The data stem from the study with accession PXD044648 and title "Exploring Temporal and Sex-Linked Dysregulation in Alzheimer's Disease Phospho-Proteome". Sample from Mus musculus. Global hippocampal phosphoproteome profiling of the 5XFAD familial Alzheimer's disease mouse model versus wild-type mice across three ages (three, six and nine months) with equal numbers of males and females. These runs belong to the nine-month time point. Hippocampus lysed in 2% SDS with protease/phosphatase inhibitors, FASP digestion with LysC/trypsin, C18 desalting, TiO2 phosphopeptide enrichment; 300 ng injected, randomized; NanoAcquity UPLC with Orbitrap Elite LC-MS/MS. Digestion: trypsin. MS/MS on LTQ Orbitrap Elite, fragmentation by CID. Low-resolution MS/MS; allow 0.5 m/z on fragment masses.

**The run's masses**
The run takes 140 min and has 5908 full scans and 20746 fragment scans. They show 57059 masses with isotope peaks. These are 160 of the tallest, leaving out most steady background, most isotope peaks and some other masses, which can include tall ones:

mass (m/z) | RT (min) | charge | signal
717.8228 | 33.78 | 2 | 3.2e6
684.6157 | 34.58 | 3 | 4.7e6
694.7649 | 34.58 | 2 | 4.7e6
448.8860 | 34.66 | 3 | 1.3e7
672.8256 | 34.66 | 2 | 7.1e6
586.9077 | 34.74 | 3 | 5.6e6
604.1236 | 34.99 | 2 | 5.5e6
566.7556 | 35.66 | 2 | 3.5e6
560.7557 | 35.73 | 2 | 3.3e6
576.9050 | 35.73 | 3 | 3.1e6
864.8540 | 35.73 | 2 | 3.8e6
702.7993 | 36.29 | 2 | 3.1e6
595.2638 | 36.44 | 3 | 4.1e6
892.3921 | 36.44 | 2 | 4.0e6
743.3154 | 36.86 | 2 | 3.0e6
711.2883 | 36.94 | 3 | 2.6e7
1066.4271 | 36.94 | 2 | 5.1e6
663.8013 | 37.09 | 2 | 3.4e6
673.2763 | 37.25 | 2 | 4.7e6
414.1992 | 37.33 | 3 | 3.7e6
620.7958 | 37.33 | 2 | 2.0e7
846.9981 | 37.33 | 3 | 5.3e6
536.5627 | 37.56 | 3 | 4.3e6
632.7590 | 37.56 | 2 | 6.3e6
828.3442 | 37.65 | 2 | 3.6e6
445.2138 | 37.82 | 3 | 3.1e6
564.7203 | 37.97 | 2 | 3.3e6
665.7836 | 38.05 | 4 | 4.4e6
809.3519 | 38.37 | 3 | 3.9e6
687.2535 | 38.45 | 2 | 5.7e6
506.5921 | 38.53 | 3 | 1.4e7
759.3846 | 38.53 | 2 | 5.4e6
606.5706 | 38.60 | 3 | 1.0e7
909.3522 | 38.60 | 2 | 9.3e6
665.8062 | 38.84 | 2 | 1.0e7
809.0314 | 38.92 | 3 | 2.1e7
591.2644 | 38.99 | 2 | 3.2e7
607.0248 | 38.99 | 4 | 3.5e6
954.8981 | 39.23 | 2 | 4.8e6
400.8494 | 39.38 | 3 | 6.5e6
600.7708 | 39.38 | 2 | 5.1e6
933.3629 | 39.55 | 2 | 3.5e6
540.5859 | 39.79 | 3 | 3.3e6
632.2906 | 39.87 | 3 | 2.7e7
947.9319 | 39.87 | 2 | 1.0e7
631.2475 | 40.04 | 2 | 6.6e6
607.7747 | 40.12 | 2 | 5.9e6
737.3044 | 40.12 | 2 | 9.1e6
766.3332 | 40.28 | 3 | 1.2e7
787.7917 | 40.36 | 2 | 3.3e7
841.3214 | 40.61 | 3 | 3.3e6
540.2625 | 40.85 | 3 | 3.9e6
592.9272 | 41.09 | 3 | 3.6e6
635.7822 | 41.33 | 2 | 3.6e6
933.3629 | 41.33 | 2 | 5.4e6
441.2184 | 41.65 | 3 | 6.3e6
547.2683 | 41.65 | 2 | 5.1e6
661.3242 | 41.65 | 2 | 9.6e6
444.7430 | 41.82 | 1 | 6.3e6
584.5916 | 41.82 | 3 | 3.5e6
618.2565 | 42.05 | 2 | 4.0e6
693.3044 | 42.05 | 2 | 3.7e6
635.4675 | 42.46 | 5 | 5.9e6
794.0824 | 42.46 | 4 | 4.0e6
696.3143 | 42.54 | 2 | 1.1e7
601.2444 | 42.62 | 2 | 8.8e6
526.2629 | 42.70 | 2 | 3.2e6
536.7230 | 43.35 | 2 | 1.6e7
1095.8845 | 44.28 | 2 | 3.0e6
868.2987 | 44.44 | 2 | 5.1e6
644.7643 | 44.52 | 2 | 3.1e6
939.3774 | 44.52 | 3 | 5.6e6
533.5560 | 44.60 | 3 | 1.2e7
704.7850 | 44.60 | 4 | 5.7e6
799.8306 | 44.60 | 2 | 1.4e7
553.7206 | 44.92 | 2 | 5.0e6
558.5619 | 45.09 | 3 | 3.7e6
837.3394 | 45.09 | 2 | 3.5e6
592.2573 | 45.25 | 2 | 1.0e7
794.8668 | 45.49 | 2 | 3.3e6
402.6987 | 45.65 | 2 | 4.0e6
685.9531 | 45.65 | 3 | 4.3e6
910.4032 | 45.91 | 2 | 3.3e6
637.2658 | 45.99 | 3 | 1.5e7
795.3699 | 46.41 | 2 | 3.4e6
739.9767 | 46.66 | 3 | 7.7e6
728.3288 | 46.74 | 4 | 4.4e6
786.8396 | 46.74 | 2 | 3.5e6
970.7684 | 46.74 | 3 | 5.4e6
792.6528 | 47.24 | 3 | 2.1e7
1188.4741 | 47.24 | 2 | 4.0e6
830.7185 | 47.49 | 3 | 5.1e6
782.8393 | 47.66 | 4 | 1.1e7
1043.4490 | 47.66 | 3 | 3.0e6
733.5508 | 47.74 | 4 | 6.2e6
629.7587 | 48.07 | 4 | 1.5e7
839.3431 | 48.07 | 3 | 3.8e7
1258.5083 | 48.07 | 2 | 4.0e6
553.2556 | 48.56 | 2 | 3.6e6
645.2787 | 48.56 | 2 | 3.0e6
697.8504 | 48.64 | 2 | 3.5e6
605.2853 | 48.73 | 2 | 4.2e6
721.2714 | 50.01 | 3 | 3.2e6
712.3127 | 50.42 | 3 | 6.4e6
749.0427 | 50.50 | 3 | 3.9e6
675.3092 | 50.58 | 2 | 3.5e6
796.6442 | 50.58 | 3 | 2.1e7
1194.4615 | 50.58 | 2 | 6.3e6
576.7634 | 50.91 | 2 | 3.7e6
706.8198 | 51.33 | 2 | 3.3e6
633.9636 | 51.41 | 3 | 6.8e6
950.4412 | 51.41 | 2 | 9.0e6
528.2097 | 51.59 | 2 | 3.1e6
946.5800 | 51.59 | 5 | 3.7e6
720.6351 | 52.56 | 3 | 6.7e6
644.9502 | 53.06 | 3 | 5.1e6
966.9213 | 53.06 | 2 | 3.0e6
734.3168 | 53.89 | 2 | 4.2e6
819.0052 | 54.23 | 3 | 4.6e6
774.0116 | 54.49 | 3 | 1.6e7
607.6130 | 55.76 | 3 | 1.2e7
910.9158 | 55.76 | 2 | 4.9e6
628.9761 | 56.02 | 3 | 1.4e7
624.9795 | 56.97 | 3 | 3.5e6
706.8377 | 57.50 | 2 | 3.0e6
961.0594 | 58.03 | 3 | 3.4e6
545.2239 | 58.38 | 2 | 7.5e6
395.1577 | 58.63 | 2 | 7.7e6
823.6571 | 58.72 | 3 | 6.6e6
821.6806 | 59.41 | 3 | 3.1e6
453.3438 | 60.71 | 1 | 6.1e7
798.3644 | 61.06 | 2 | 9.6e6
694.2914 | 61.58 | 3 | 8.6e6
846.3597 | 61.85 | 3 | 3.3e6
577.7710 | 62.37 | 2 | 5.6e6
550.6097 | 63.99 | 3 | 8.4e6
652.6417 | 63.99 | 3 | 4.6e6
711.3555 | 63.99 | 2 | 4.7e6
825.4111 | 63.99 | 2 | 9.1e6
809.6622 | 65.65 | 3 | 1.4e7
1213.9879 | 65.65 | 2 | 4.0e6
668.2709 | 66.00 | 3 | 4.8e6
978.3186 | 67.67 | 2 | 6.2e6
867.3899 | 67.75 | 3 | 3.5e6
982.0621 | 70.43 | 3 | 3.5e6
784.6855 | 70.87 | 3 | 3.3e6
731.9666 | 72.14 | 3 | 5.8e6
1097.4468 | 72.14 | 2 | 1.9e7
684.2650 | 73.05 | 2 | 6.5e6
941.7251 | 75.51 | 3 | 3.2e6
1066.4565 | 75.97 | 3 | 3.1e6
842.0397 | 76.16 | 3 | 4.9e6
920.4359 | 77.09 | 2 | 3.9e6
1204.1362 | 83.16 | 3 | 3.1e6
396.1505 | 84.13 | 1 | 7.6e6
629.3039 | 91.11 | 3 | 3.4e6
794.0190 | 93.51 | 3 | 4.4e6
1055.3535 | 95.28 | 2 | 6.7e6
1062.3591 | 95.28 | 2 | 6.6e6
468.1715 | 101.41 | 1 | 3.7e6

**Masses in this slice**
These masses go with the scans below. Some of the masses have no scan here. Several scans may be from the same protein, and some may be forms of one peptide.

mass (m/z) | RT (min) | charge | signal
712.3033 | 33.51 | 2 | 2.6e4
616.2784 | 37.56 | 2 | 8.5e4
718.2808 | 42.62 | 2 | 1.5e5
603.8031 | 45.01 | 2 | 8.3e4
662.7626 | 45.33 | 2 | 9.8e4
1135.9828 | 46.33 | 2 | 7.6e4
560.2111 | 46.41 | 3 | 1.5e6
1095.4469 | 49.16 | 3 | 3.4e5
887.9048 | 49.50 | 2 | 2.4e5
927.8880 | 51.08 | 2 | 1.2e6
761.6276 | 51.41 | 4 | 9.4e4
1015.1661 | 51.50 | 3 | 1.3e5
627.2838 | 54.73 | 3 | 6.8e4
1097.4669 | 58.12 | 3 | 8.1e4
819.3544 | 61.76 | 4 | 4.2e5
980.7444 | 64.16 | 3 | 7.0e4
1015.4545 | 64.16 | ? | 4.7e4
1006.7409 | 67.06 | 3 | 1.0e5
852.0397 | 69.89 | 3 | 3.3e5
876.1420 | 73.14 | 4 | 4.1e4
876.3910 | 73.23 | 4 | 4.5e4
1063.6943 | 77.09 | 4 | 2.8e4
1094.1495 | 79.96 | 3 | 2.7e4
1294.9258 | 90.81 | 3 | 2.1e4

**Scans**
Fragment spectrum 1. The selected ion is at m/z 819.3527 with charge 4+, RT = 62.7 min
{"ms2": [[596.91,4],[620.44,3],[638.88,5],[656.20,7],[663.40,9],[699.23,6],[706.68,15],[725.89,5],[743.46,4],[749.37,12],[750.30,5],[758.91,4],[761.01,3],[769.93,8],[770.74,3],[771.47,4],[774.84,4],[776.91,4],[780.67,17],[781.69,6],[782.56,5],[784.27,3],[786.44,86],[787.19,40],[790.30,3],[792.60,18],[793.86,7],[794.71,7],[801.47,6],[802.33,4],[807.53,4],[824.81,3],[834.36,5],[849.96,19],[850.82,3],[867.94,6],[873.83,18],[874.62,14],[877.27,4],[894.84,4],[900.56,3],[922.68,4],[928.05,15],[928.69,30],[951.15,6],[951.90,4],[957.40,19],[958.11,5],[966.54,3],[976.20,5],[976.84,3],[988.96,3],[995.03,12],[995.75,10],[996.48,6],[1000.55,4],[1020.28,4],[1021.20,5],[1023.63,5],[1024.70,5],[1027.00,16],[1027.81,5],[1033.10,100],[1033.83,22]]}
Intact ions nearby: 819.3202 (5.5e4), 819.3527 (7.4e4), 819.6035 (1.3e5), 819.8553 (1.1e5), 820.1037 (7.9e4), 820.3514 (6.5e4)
Best candidate: KKS(ph)PATPQAKPDGAAGMAAEEEEDEYSGGLC(cam)
Probability: 0.40
Other candidates: KKSPAT(ph)PQAKPDGAAGMAAEEEEDEYSGGLC(cam) (confidence 0.20); KKSPATPQAKPDGAAGMAAEEEEDEYS(ph)GGLC(cam) (confidence 0.15)
The peaks do not settle the modification site.
Protein: Gamma-soluble NSF attachment protein (Napg, Q9CWZ7), if the peptide is right
Peak identities (top candidate):
1033.10  b30(3+)
849.96  b17-H2O(2+)
957.40  b27(3+)
792.60  b23(3+)
706.68  b21(3+)
656.20  y6
790.30  b7

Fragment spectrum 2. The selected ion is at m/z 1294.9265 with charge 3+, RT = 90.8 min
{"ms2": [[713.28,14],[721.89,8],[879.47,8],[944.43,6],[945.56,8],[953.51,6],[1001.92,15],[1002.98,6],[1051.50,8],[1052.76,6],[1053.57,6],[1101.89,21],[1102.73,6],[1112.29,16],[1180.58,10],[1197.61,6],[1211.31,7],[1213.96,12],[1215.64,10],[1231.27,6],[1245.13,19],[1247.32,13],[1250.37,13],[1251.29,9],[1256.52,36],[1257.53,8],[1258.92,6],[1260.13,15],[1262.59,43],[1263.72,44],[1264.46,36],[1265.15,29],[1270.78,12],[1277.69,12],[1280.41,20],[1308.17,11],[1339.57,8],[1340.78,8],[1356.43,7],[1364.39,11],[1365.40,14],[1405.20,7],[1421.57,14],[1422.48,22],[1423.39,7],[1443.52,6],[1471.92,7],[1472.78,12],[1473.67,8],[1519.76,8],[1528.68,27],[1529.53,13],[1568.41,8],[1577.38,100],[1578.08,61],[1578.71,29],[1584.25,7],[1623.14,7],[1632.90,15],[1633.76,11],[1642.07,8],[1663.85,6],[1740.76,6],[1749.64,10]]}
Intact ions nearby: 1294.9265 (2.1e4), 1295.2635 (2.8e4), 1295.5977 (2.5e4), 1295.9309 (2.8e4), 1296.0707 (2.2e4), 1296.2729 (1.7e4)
Best candidate: QEESQQPLTDLSPAGVTVLGAFGDS(ph)PTPTPDHEEPR
Probability: 0.35
Other candidates: QEESQQPLTDLSPAGVTVLGAFGDSPT(ph)PTPDHEEPR (confidence 0.30); QEESQQPLTDLSPAGVTVLGAFGDSPTPT(ph)PDHEEPR (confidence 0.25)
The peaks do not settle the modification site.
Protein: PILR alpha-associated neural protein (Pianp, Q6P1B3)
Peak identities (top candidate):
1577.38  y30(2+)
1263.72  y24(2+)
1262.59  precursor-H3PO4(3+)
1528.68  y29(2+)
1101.89  y20(2+)
1001.92  y18(2+)
1421.57  y27(2+)
713.28  b6-NH3
1364.39  y26(2+)
1215.64  y23(2+)
1568.41  y30-H2O(2+)
1051.50  y19(2+)
1519.76  y29-H2O(2+)
721.89  y12(2+)
945.56  y17(2+)
879.47  y7
1339.57  b12-NH3
1258.92  y25-H3PO4(2+)

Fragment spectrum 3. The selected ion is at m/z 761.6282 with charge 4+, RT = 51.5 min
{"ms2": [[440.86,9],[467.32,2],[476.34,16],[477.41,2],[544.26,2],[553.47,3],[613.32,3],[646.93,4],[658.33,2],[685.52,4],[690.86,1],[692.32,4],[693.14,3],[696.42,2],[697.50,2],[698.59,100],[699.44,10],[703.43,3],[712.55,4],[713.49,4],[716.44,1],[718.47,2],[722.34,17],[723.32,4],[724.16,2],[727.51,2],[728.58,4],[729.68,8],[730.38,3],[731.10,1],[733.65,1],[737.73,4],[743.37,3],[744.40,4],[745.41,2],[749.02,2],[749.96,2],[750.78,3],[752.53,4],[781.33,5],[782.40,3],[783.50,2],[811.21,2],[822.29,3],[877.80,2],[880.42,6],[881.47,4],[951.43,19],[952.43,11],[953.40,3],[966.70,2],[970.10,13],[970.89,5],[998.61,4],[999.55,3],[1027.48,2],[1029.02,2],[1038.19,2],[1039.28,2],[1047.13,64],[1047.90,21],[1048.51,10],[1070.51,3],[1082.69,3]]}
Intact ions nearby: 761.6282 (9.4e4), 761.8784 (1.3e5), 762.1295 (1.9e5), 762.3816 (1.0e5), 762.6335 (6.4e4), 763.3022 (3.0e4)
Best candidate: KAEAAAAPAVAPGPAQPGHVSPTPATTS(ph)PGEK
Probability: 0.45
Other candidates: KAEAAAAPAVAPGPAQPGHVS(ph)PTPATTSPGEK (confidence 0.30); KAEAAAAPAVAPGPAQPGHVSPT(ph)PATTSPGEK (confidence 0.10)
The peaks do not settle the modification site.
Protein: Numb-like protein (Numbl, O08919), if the peptide is right
Peak identities (top candidate):
698.59  y21(3+)
1047.13  y21(2+)
951.43  b11
722.34  y22(3+) or y23-H3PO4(3+)
476.34  b11(2+)
970.10  y19(2+)
952.43  b11 iso1
1048.51  b12
440.86  b10(2+)
880.42  b10
781.33  b9
881.47  b10 iso1
782.40  b9 iso1
613.32  b7

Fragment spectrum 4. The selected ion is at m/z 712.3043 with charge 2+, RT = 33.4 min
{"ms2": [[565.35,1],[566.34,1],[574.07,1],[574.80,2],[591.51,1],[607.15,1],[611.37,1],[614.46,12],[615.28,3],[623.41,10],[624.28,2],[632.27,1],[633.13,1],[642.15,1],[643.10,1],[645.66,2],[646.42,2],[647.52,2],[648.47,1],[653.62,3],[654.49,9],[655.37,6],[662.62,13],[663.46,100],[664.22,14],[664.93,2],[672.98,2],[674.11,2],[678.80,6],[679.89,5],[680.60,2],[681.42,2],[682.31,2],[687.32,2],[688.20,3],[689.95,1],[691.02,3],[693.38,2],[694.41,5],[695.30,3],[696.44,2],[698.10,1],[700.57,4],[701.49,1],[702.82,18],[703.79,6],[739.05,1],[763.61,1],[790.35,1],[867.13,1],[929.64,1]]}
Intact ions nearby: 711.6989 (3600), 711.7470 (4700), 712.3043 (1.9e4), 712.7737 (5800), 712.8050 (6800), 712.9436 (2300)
Best candidate: none found

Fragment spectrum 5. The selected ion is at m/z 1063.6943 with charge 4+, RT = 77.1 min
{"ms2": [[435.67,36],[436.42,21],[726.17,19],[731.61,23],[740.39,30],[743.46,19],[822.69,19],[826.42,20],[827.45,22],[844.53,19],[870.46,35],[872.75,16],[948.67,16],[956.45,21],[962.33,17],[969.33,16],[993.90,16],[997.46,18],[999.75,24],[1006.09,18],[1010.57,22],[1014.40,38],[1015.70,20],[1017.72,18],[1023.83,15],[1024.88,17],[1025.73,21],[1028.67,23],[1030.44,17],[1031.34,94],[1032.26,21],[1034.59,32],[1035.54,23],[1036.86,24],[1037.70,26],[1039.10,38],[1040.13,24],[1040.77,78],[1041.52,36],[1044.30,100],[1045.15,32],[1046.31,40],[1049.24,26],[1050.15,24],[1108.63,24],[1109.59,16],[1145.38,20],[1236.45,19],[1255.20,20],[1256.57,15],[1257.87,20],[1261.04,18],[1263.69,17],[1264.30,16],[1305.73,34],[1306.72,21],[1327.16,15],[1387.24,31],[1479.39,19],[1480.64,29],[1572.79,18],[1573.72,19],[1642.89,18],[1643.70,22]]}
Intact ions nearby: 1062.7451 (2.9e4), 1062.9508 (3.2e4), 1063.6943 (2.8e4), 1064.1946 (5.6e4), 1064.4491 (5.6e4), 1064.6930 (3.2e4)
Best candidate: HTSDYEDTDTEGGAYTDQELDETLNDEVGT(ph)PPESAITR
Probability: 0.45
Other candidates: HTSDYEDTDTEGGAYTDQELDET(ph)LNDEVGTPPESAITR (confidence 0.05)
The peaks do not settle the modification site.
Protein: Tight junction protein 1 (Tjp1, P39447), if the peptide is right
Peak identities (top candidate):
1046.31  b9-H2O
1039.10  precursor-H3PO4(4+)
435.67  y8(2+)
870.46  y8
1305.73  y23(2+)
1387.24  y24(2+)
740.39  b14(2+)
1108.63  y10
1010.57  y10-H3PO4
1255.20  y22(2+)
1479.39  b14 or y27(2+)
1572.79  b28(2+)
1642.89  b30-H3PO4(2+)
993.90  b18(2+)
1256.57  y23-H3PO4(2+)

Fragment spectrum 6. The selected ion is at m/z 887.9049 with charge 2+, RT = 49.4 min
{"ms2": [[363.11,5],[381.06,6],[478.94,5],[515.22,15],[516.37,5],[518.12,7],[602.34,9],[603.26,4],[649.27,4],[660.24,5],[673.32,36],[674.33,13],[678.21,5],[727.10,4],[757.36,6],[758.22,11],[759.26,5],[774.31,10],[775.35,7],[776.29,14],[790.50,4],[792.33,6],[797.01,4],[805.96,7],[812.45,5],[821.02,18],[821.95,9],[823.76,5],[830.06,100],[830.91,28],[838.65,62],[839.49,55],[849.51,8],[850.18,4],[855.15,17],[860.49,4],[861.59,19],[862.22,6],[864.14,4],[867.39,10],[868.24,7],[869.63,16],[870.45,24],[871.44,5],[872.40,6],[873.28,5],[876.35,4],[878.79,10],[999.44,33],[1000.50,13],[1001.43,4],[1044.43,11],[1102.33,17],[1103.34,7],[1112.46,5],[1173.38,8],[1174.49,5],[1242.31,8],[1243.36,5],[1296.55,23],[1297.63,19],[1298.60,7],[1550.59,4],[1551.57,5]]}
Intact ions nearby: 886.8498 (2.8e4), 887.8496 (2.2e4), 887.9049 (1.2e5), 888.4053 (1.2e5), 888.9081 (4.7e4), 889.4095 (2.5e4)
Best candidate: SHSS(ph)PSLNPDASPVTAK
Probability: 0.75
Other candidates: SHS(ph)SPSLNPDASPVTAK (confidence 0.15)
The peaks do not settle the modification site.
Protein: PH and SEC7 domain-containing protein 3 (Psd3, Q2PFD7)
Peak identities (top candidate):
838.65  precursor-H3PO4(2+)
673.32  y7
999.44  y10
1296.55  y13
1297.63  y13 iso1
1102.33  b10
515.22  y5
776.29  b7
1000.50  y10 iso1
674.33  y7 iso1
758.22  b7-H2O
867.39  y9-H2O
878.79  precursor-H2O(2+)
602.34  y6
1173.38  b11
1103.34  b10 iso1
872.40  b8-H2O
381.06  b4-H3PO4
792.33  b8-H3PO4
862.22  a8
759.26  b7-H2O iso1
1112.46  y11
478.94  b4
1551.57  y15 iso1
1174.49  b11 iso1
516.37  y5 iso1
678.21  b7-H3PO4
1550.59  y15
603.26  y6 iso1

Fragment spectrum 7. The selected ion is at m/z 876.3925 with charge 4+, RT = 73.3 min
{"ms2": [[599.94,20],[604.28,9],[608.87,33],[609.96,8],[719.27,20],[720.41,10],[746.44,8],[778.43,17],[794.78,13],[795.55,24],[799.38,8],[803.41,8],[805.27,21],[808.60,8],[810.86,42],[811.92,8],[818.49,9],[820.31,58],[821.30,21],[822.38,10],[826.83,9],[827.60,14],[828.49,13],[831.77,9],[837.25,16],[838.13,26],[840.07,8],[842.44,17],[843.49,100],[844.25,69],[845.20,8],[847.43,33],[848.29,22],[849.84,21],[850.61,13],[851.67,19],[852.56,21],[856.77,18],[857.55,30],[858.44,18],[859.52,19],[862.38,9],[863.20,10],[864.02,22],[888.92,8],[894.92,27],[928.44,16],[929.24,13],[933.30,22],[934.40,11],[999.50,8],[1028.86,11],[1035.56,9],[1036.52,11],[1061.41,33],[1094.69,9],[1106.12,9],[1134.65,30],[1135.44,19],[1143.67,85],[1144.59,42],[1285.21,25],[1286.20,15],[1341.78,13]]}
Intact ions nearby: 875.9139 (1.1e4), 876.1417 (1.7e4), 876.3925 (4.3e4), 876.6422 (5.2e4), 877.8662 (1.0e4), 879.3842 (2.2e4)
Best candidate: GKETPEPLVEEGPQS(ph)PEGESQPWLTDDADQR via the M+1 peak
Probability: 0.75
Other candidates: GKETPEPLVEEGPQSPEGES(ph)QPWLTDDADQR via the M+1 peak (confidence 0.10)
The peaks do not settle the modification site.
Protein: Capping protein-inhibiting regulator of actin dynamics (Cracd, Q5PR69)
Peak identities (top candidate):
1143.67  b21(2+)
820.31  y7
608.87  y10(2+)
1285.21  b23(2+)
933.30  y8
821.30  y7 iso1
852.56  b8
719.27  y6
851.67  precursor-H3PO4(4+)
1341.78  b24(2+)
934.40  y8 iso1
720.41  y6 iso1
1094.69  b21-H3PO4(2+)
604.28  y5
746.44  b14(2+)

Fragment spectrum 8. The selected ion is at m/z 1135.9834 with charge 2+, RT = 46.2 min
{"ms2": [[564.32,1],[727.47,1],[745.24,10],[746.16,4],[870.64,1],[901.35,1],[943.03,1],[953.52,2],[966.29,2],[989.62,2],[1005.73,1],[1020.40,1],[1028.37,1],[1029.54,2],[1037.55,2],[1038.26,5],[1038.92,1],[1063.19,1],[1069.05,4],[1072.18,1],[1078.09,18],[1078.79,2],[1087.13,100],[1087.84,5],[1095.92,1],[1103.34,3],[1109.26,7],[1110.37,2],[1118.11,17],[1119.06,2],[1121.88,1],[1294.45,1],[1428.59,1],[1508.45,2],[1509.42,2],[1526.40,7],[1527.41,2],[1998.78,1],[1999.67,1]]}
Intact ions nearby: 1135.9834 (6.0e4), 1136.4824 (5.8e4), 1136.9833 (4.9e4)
Best candidate: (ac)-AESGGSSGSSQS(ph)PERPSSLADR
Probability: 0.60
Other candidates: (ac)-AESGGSS(ph)GSSQSPERPSSLADR (confidence 0.10); (ac)-AESGGSSGS(ph)SQSPERPSSLADR (confidence 0.10); (ac)-AESGGSSGSS(ph)QSPERPSSLADR (confidence 0.05)
The peaks do not settle the modification site.
Protein: Kelch-like protein 26 (Klhl26, Q8BGY4)
Peak identities (top candidate):
1087.13  precursor-H3PO4(2+)
745.24  y7
1109.26  y10-H2O
1526.40  b15
746.16  y7 iso1
1527.41  b15 iso1
966.29  y20-H3PO4(2+)
1508.45  b15-H2O
1428.59  b15-H3PO4
1998.78  b21-H3PO4
901.35  y8
1999.67  b21-H3PO4 iso1

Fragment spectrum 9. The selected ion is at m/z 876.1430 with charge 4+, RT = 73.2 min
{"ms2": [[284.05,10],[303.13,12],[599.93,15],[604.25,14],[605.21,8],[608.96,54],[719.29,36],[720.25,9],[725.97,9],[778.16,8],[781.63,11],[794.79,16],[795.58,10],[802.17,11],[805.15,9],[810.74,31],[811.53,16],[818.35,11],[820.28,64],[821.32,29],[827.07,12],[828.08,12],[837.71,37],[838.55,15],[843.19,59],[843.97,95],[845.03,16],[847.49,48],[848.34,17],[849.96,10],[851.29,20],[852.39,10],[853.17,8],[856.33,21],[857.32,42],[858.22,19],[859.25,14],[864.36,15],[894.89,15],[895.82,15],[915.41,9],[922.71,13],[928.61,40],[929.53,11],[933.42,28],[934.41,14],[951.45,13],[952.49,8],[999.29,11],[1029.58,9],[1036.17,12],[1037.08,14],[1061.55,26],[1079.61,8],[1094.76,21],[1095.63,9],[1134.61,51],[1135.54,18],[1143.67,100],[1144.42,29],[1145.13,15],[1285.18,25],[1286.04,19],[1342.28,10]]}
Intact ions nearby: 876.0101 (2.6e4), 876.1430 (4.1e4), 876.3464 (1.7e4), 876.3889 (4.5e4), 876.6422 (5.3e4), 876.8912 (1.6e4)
Best candidate: GKETPEPLVEEGPQS(ph)PEGESQPWLTDDADQR
Probability: 0.85
Other candidates: none in contention
Protein: Capping protein-inhibiting regulator of actin dynamics (Cracd, Q5PR69)
Peak identities:
1143.67  b21(2+)
820.28  y7
608.96  y10(2+)
1134.61  b21-H2O(2+)
719.29  y6
821.32  y7 iso1
933.42  y8
1285.18  b23(2+)
1094.76  b21-H3PO4(2+)
604.25  y5
934.41  y8 iso1
951.45  b9
922.71  y16(2+) or b18-H3PO4(2+)
1036.17  b19(2+)
303.13  y2
720.25  y6 iso1
915.41  y8-H2O
952.49  b9 iso1
1079.61  b20(2+)

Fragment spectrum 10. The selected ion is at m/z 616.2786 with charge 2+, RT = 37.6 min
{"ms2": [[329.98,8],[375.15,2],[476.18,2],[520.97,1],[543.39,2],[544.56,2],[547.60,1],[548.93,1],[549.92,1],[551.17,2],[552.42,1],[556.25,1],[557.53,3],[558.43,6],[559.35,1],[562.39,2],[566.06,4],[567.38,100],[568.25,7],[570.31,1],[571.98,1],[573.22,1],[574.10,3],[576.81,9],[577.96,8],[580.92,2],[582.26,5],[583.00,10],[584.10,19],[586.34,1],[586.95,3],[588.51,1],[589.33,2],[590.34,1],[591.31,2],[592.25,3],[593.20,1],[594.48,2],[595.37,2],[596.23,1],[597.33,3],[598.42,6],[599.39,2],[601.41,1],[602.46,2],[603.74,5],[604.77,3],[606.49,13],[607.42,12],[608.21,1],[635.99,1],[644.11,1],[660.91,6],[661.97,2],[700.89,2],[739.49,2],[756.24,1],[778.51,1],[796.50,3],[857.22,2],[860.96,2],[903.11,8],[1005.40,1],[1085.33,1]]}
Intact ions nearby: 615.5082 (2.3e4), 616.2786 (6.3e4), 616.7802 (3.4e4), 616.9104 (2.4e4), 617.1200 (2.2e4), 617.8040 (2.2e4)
Best candidate: (pyro)-QRAHS(ph)VDVEK
Probability: 0.50
Other candidates: none in contention
Protein: Centriole, cilia and spindle-associated protein (Ccsap, Q8QZT2), if the peptide is right
Peak identities:
567.38  precursor-H3PO4(2+)
375.15  y3

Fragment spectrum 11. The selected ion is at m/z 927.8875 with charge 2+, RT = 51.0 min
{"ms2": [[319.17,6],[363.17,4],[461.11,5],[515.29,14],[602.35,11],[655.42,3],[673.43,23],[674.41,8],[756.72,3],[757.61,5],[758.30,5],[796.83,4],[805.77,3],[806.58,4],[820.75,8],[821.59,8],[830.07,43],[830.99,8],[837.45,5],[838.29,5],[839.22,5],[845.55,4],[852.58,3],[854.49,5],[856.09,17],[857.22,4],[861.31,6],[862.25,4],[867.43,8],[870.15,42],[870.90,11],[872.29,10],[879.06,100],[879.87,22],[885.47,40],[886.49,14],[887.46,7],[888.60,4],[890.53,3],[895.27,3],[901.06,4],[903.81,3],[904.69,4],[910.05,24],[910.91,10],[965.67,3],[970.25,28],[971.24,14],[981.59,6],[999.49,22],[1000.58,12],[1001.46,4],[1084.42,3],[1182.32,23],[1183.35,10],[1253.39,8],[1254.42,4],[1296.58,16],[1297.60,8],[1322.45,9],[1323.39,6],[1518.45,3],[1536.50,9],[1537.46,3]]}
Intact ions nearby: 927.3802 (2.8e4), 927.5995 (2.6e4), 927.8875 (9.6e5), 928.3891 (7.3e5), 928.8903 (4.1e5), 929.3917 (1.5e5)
Best candidate: S(ph)HSS(ph)PSLNPDASPVTAK
Probability: 0.50
Other candidates: SHS(ph)S(ph)PSLNPDASPVTAK (confidence 0.35); S(ph)HS(ph)SPSLNPDASPVTAK (confidence 0.10)
The peaks do not settle the modification site.
Protein: PH and SEC7 domain-containing protein 3 (Psd3, Q2PFD7)
Peak identities (top candidate):
879.06  precursor-H3PO4(2+)
885.47  y9
970.25  b8
1182.32  b10
673.43  y7
999.49  y10
856.09  b7
1296.58  y13
886.49  y9 iso1
971.24  b8 iso1
515.29  y5
1000.58  y10 iso1
602.35  y6
1183.35  b10 iso1
872.29  b8-H3PO4
1322.45  b12-H2O
1536.50  b14
1297.60  y13 iso1
867.43  y9-H2O
674.41  y7 iso1
1253.39  b11
981.59  y10-H2O
319.17  y3
461.11  b4-H3PO4
758.30  b7-H3PO4
838.29  b7-H2O
1254.42  b11 iso1
857.22  b7 iso1
1518.45  b14-H2O
1537.46  b14 iso1
655.42  y7-H2O
805.77  b16-H3PO4(2+)
1084.42  b10-H3PO4

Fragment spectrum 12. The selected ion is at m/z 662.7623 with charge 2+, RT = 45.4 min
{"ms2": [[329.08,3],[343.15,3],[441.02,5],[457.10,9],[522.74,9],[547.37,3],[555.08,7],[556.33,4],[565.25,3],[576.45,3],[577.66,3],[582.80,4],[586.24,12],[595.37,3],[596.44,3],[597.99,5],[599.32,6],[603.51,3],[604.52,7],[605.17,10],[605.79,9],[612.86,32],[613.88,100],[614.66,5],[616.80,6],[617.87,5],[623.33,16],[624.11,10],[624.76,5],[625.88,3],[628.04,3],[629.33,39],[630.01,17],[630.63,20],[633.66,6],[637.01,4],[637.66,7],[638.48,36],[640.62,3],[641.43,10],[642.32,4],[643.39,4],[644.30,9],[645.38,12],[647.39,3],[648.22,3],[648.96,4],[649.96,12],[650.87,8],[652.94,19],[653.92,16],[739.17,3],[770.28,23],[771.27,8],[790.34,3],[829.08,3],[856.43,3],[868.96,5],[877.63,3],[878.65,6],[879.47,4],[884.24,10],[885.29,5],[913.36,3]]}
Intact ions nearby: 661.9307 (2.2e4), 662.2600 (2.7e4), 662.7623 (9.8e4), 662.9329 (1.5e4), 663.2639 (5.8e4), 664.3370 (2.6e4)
Best candidate: S(ph)LC(cam)NPSPC(cam)GPR
Probability: 0.99
Other candidates: none in contention
Protein: Keratin, type II cuticular Hb5 (Krt85, Q9Z2T6) (or a close relative), a common contaminant
Peak identities:
613.88  precursor-H3PO4(2+)
770.28  y7
586.24  y5
884.24  y8
522.74  y9(2+)
457.10  b4-H3PO4
771.27  y7 iso1
555.08  b4
441.02  b3
885.29  y8 iso1
329.08  y3
739.17  b6
343.15  b3-H3PO4

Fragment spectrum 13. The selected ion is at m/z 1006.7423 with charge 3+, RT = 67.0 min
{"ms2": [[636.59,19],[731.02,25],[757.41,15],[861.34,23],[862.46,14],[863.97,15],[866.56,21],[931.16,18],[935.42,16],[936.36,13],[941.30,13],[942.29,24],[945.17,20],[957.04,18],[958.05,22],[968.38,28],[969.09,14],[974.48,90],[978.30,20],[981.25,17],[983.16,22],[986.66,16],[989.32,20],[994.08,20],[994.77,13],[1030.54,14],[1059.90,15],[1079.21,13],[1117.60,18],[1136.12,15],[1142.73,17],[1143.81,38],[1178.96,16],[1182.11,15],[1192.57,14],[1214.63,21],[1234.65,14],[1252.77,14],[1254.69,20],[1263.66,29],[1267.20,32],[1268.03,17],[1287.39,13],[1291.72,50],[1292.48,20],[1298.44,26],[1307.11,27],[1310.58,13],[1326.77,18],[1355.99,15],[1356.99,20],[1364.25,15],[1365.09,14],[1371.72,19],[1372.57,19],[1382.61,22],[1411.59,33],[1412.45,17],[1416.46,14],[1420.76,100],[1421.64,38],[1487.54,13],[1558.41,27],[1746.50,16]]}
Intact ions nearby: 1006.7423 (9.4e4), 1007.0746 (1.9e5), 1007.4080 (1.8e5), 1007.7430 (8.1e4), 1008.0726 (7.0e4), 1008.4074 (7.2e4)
Best candidate: S(ph)PATPQAKPDGAAGMAAEEEEDEYSGGLC(cam)
Probability: 0.75
Other candidates: SPAT(ph)PQAKPDGAAGMAAEEEEDEYSGGLC(cam) (confidence 0.20)
The peaks do not settle the modification site.
Protein: Gamma-soluble NSF attachment protein (Napg, Q9CWZ7)
Peak identities (top candidate):
1420.76  b28(2+)
974.48  precursor-H3PO4(3+)
1291.72  y25(2+)
1143.81  y22(2+)
1411.59  b28-H2O(2+)
1263.66  b24(2+)
1558.41  y14
1307.11  b25(2+)
731.02  b15(2+)
861.34  b8
866.56  b18(2+)
1214.63  b24-H3PO4(2+)
636.59  b13(2+)
1371.72  b28-H3PO4(2+)
931.16  b19(2+)
1117.60  b22(2+)
1746.50  y16
1178.96  y23(2+)
1364.25  b27(2+)
1182.11  b23(2+)
757.41  b16-H2O(2+)
1059.90  b21(2+)
1416.46  y12
862.46  b8 iso1
941.30  b9-NH3
1487.54  y13
1287.39  y11

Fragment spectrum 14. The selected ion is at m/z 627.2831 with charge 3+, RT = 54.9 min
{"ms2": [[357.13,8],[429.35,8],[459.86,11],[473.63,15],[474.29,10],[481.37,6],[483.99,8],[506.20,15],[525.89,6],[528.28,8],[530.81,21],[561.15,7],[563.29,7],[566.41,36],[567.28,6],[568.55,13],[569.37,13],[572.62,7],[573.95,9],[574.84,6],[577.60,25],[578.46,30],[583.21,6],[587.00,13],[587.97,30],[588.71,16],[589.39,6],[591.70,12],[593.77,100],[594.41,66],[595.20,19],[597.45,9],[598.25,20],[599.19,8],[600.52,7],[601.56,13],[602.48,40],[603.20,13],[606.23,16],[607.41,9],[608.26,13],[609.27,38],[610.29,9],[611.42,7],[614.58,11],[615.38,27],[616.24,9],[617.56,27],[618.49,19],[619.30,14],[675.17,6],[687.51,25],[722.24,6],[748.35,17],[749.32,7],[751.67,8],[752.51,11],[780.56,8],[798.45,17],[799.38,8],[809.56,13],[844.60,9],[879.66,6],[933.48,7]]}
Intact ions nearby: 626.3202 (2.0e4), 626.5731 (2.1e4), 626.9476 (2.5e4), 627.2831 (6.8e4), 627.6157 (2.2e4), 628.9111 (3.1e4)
Best candidate: RHSDVS(ph)LANAELEDSR via the M+1 peak
Probability: 0.60
Other candidates: RHS(ph)DVSLANAELEDSR via the M+1 peak (confidence 0.10)
The peaks do not settle the modification site.
Protein: Regulating synaptic membrane exocytosis protein 2 (Rims2, Q9EQZ7), if the peptide is right
Peak identities (top candidate):
594.41  precursor-H3PO4(3+)
566.41  b10(2+)
687.51  b12(2+)
530.81  b9(2+)
748.35  y6
506.20  y4
473.63  b8(2+)
809.56  b14(2+)
749.32  y6 iso1
933.48  y8

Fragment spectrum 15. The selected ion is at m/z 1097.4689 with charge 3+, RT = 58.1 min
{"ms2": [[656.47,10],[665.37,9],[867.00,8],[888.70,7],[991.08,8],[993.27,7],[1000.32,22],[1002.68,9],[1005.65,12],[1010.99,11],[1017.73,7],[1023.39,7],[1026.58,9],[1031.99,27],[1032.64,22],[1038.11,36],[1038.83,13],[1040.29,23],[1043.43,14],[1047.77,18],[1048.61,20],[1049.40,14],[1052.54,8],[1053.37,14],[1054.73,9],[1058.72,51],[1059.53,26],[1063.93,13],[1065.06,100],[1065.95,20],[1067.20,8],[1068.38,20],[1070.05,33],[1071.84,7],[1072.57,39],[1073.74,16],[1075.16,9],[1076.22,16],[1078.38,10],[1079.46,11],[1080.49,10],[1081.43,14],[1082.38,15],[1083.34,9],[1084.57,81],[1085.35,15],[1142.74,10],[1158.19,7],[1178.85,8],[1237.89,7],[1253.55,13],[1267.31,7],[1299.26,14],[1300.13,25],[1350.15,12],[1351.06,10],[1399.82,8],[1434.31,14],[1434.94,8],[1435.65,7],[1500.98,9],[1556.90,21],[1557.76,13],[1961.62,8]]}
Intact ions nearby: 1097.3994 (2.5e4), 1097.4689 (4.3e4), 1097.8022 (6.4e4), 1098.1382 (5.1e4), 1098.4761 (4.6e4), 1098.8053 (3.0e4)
Best candidate: KKS(ph)PATPQAKPDGAAGM(ox)AAEEEEDEYSGGLC(cam)
Probability: 0.75
Other candidates: KKSPAT(ph)PQAKPDGAAGM(ox)AAEEEEDEYSGGLC(cam) (confidence 0.15)
The peaks do not settle the modification site.
Protein: Gamma-soluble NSF attachment protein (Napg, Q9CWZ7)
Peak identities (top candidate):
1065.06  precursor-H3PO4(3+)
1038.11  b30(3+)
1556.90  b30(2+)
1082.38  b22-H3PO4(2+)
1434.31  y28(2+) or b27-H2O(2+)
1253.55  b24(2+)
1350.15  y26(2+)
656.47  y6 or b12-H2O(2+)
1002.68  b20(2+)
665.37  b12(2+) or a6
1399.82  b26(2+)
1067.20  b21(2+)
867.00  b17(2+)
1961.62  y19
1158.19  y10

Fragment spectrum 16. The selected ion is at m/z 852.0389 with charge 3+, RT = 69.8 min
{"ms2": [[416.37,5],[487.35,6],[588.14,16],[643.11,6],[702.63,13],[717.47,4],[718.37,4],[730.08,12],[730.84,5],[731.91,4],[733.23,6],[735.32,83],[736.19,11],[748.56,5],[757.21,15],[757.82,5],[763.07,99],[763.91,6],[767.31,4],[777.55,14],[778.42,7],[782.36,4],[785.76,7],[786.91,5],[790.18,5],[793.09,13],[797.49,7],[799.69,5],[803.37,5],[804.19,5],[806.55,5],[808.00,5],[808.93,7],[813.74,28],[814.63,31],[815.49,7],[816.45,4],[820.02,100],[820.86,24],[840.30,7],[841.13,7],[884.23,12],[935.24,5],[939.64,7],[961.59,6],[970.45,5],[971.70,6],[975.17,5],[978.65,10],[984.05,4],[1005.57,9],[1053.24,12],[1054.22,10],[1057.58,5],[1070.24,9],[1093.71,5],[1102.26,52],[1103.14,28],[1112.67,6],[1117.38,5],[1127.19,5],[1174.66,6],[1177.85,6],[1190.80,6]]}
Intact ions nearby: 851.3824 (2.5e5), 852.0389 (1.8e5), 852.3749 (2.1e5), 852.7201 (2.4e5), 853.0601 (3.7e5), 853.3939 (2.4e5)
Best candidate: VTLQDYHLPDS(ph)DEDEETAIQR
Probability: 0.80
Other candidates: none in contention
Protein: Abscission/NoCut checkpoint regulator (Zfyve19, Q9DAZ9), if the peptide is right
Peak identities:
735.32  y12-H2O(2+)
588.14  y5
793.09  y13(2+)
1070.24  b18(2+)
797.49  b13(2+)
487.35  y4
961.59  y8
748.56  b13-H3PO4(2+)
416.37  y3
970.45  b8
717.47  y6
984.05  b16(2+)

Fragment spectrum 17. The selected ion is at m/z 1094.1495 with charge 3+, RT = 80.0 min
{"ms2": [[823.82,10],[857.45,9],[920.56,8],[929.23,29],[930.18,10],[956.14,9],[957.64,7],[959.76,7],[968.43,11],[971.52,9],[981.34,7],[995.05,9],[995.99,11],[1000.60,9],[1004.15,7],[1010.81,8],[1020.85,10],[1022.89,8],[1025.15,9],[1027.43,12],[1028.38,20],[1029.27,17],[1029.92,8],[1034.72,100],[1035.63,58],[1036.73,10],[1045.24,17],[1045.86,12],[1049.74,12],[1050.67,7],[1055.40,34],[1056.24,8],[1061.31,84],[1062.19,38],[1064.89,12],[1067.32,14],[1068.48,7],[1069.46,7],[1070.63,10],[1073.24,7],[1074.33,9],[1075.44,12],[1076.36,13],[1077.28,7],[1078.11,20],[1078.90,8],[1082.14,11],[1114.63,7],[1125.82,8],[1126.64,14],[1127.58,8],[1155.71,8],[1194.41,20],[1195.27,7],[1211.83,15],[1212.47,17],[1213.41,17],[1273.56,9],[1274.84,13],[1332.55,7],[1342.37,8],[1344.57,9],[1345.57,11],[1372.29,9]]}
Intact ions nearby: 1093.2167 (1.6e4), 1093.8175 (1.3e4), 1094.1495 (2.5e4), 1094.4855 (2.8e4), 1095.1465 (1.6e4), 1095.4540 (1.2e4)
Best candidate: GSSEAS(ph)PSRDASPGGPGGPGFASTDISMYTLSR via the M+1 peak
Probability: 0.55
Other candidates: GSS(ph)EASPSRDASPGGPGGPGFASTDISMYTLSR via the M+1 peak (confidence 0.10); GS(ph)SEASPSRDASPGGPGGPGFASTDISMYTLSR via the M+1 peak (confidence 0.10); GSSEASPS(ph)RDASPGGPGGPGFASTDISMYTLSR via the M+1 peak (confidence 0.05)
The peaks do not settle the modification site.
Protein: Voltage-dependent calcium channel gamma-8 subunit (Cacng8, Q8VHW2)
Peak identities (top candidate):
1034.72  y21(2+)
1061.31  precursor-H3PO4(3+)
929.23  y18(2+)
1194.41  b12-H2O
1078.11  y22(2+)
1212.47  b12
1027.43  b11-H3PO4
968.43  b21(2+)
1344.57  y12
857.45  y7
1273.56  y11
1155.71  b25(2+)
1004.15  b22(2+)
957.64  y19(2+)
1114.63  b12-H3PO4
1195.27  b12-H2O iso1

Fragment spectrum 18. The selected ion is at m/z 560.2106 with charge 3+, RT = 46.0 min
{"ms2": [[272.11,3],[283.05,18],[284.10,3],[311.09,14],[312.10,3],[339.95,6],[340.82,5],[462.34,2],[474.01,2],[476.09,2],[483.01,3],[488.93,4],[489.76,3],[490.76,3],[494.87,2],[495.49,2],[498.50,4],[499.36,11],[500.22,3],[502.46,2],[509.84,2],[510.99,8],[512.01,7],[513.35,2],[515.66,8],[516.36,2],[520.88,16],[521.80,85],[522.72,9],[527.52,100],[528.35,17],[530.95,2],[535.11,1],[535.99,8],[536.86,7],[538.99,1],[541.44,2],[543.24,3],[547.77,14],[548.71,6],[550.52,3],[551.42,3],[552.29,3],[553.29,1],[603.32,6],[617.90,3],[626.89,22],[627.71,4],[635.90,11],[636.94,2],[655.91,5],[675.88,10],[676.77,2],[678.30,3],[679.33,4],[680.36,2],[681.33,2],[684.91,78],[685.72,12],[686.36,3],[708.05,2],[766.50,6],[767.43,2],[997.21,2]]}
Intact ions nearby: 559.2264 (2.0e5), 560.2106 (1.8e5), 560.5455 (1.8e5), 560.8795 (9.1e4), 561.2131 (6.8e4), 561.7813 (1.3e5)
Best candidate: FYYSS(ph)GSSS(ph)PTHAK
Probability: 0.30
Other candidates: FYYS(ph)SGSSS(ph)PTHAK (confidence 0.25); FYYSSGS(ph)SS(ph)PTHAK (confidence 0.15); FYYSSGSS(ph)S(ph)PTHAK (confidence 0.10)
The peaks do not settle the modification site.
Protein: Claudin-11 (Cldn11, Q60771), if the peptide is right
Peak identities (top candidate):
527.52  precursor-H3PO4(3+)
684.91  y12(2+)
283.05  a2
311.09  b2
635.90  y12-H3PO4(2+)
675.88  y12-H2O(2+)
510.99  y10-H3PO4(2+)
543.24  b4-H2O

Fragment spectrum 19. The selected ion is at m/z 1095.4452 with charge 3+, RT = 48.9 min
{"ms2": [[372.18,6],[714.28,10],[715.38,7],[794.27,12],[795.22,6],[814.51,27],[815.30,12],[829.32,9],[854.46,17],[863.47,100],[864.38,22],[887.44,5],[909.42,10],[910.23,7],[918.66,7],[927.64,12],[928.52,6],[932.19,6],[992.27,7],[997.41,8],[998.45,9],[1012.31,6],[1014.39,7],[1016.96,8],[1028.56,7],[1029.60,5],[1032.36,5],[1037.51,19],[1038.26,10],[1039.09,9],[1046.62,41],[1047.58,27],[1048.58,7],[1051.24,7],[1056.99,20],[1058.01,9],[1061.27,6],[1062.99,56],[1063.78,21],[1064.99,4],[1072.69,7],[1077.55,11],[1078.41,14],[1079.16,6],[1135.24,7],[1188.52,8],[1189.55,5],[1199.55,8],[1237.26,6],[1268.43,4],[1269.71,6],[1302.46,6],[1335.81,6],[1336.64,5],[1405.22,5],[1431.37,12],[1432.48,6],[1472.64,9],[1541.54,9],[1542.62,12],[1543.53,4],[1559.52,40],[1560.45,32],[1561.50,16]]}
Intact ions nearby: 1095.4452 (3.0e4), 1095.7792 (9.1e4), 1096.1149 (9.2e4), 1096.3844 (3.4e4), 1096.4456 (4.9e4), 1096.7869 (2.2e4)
Best candidate: ELVGDTGSQEGDNEQPSGSETEEDPSAS(ph)PQK
Probability: 0.70
Other candidates: ELVGDTGSQEGDNEQPSGSETEEDPS(ph)ASPQK (confidence 0.20)
The peaks do not settle the modification site.
Protein: Small integral membrane protein 13 (Smim13, E9Q942)
Peak identities (top candidate):
863.47  y16(2+)
1062.99  precursor-H3PO4(3+)
1559.52  b15
1560.45  b15 iso1
814.51  y16-H3PO4(2+) or y15(2+)
854.46  y16-H2O(2+)
1431.37  b14
794.27  y7
927.64  y17(2+)
1038.26  y9
909.42  y8
829.32  b16(2+)
1039.09  y9 iso1
1541.54  y14
1188.52  b23(2+) or b12
1199.55  y22(2+)
992.27  y18(2+)
795.22  y7 iso1
372.18  y3
1302.46  b13
1432.48  b14 iso1
887.44  b9
1268.43  y11

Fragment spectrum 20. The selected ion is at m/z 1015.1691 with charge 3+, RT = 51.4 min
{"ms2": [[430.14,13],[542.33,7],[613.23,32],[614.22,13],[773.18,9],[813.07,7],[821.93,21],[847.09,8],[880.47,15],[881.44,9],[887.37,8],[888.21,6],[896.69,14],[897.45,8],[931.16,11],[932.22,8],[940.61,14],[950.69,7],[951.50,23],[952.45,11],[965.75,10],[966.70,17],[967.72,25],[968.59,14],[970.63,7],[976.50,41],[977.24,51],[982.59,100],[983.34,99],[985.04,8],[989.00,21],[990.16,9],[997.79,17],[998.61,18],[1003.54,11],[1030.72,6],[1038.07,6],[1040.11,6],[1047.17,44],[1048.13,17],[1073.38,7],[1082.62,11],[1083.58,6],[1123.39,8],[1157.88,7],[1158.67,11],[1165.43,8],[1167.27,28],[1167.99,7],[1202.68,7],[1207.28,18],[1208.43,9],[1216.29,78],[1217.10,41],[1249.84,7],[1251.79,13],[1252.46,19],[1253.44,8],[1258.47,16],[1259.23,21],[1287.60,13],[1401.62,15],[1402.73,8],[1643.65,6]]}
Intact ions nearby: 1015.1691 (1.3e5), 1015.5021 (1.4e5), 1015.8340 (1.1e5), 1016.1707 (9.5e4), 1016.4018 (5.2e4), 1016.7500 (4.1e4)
Best candidate: KAEAAAAPAVAPGPAQPGHVSPTPATTS(ph)PGEK
Probability: 0.45
Other candidates: KAEAAAAPAVAPGPAQPGHVSPT(ph)PATTSPGEK (confidence 0.25); KAEAAAAPAVAPGPAQPGHVS(ph)PTPATTSPGEK (confidence 0.15)
The peaks do not settle the modification site.
Protein: Numb-like protein (Numbl, O08919)
Peak identities (top candidate):
982.59  precursor-H3PO4(3+)
1216.29  y25(2+)
1047.17  y21(2+)
613.23  b7
951.50  b11
989.00  b22(2+)
821.93  y16(2+)
1252.46  y12
998.61  y20(2+)
966.70  b31(3+) or y31-H2O(3+)
1258.47  b28-H3PO4(2+)
1401.62  b16
880.47  b10
896.69  b20(2+)
1287.60  y27(2+)
1251.79  y26(2+)
430.14  y4
614.22  b7 iso1
1158.67  y24-H2O(2+)
1082.62  y22(2+)
952.45  b11 iso1
931.16  b21-H2O(2+)
881.44  b10 iso1
847.09  b19(2+)
1402.73  b16 iso1
887.37  b20-H2O(2+)
1253.44  y12 iso1
1165.43  y11
1073.38  y22-H2O(2+)
542.33  b6
1167.99  y24(2+)
1038.07  y21-H2O(2+)

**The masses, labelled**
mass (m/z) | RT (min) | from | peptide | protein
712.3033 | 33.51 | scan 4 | not assigned | -
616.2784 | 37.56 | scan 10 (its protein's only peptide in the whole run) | (pyro)-QRAHS(ph)VDVEK (uncertain) | Ccsap, if the peptide is right (rests on one peptide)
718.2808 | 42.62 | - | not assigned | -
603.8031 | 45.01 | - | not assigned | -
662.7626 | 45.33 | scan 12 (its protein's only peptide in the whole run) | S(ph)LC(cam)NPSPC(cam)GPR | Krt85 (or a close relative), a contaminant (rests on one peptide)
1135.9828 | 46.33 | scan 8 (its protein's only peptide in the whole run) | (ac)-AESGGSSGSSQS(ph)PERPSSLADR (site uncertain) | Klhl26 (rests on one peptide)
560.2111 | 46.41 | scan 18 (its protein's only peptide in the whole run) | FYYSS(ph)GSSS(ph)PTHAK (only a guess) | Cldn11, if the peptide is right (rests on one peptide)
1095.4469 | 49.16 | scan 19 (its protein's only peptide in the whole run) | ELVGDTGSQEGDNEQPSGSETEEDPSAS(ph)PQK (site uncertain) | Smim13 (rests on one peptide)
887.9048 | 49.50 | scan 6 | SHSS(ph)PSLNPDASPVTAK (site uncertain) | Psd3
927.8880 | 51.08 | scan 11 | S(ph)HSS(ph)PSLNPDASPVTAK (site uncertain) | Psd3
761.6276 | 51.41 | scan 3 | KAEAAAAPAVAPGPAQPGHVSPTPATTS(ph)PGEK (only a guess) | Numbl, if the peptide is right
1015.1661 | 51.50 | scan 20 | KAEAAAAPAVAPGPAQPGHVSPTPATTS(ph)PGEK (site uncertain) | Numbl
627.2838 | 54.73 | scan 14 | RHSDVS(ph)LANAELEDSR via the M+1 peak (uncertain) | Rims2, if the peptide is right
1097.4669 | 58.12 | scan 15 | KKS(ph)PATPQAKPDGAAGM(ox)AAEEEEDEYSGGLC(cam) (site uncertain) | Napg
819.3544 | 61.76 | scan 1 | KKS(ph)PATPQAKPDGAAGMAAEEEEDEYSGGLC(cam) (only a guess) | Napg, if the peptide is right
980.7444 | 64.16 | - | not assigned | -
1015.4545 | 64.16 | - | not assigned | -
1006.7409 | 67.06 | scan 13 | S(ph)PATPQAKPDGAAGMAAEEEEDEYSGGLC(cam) (site uncertain) | Napg
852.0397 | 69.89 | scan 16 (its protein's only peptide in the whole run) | VTLQDYHLPDS(ph)DEDEETAIQR (uncertain) | Zfyve19, if the peptide is right (rests on one peptide)
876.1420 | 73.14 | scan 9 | GKETPEPLVEEGPQS(ph)PEGESQPWLTDDADQR | Cracd
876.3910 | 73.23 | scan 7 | GKETPEPLVEEGPQS(ph)PEGESQPWLTDDADQR via the M+1 peak (site uncertain) | Cracd
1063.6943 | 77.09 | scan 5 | HTSDYEDTDTEGGAYTDQELDETLNDEVGT(ph)PPESAITR (only a guess) | Tjp1, if the peptide is right
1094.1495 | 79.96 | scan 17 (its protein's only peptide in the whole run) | GSSEAS(ph)PSRDASPGGPGGPGFASTDISMYTLSR via the M+1 peak (site uncertain) | Cacng8 (rests on one peptide)
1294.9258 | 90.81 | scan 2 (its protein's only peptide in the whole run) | QEESQQPLTDLSPAGVTVLGAFGDS(ph)PTPTPDHEEPR (site uncertain) | Pianp (rests on one peptide)

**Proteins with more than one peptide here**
- Scans 13 and 15: 2 peptides of Gamma-soluble NSF attachment protein (Napg, Q9CWZ7). These scans cover residues 282-312 of its 312 residues. Scan 1 may belong here too.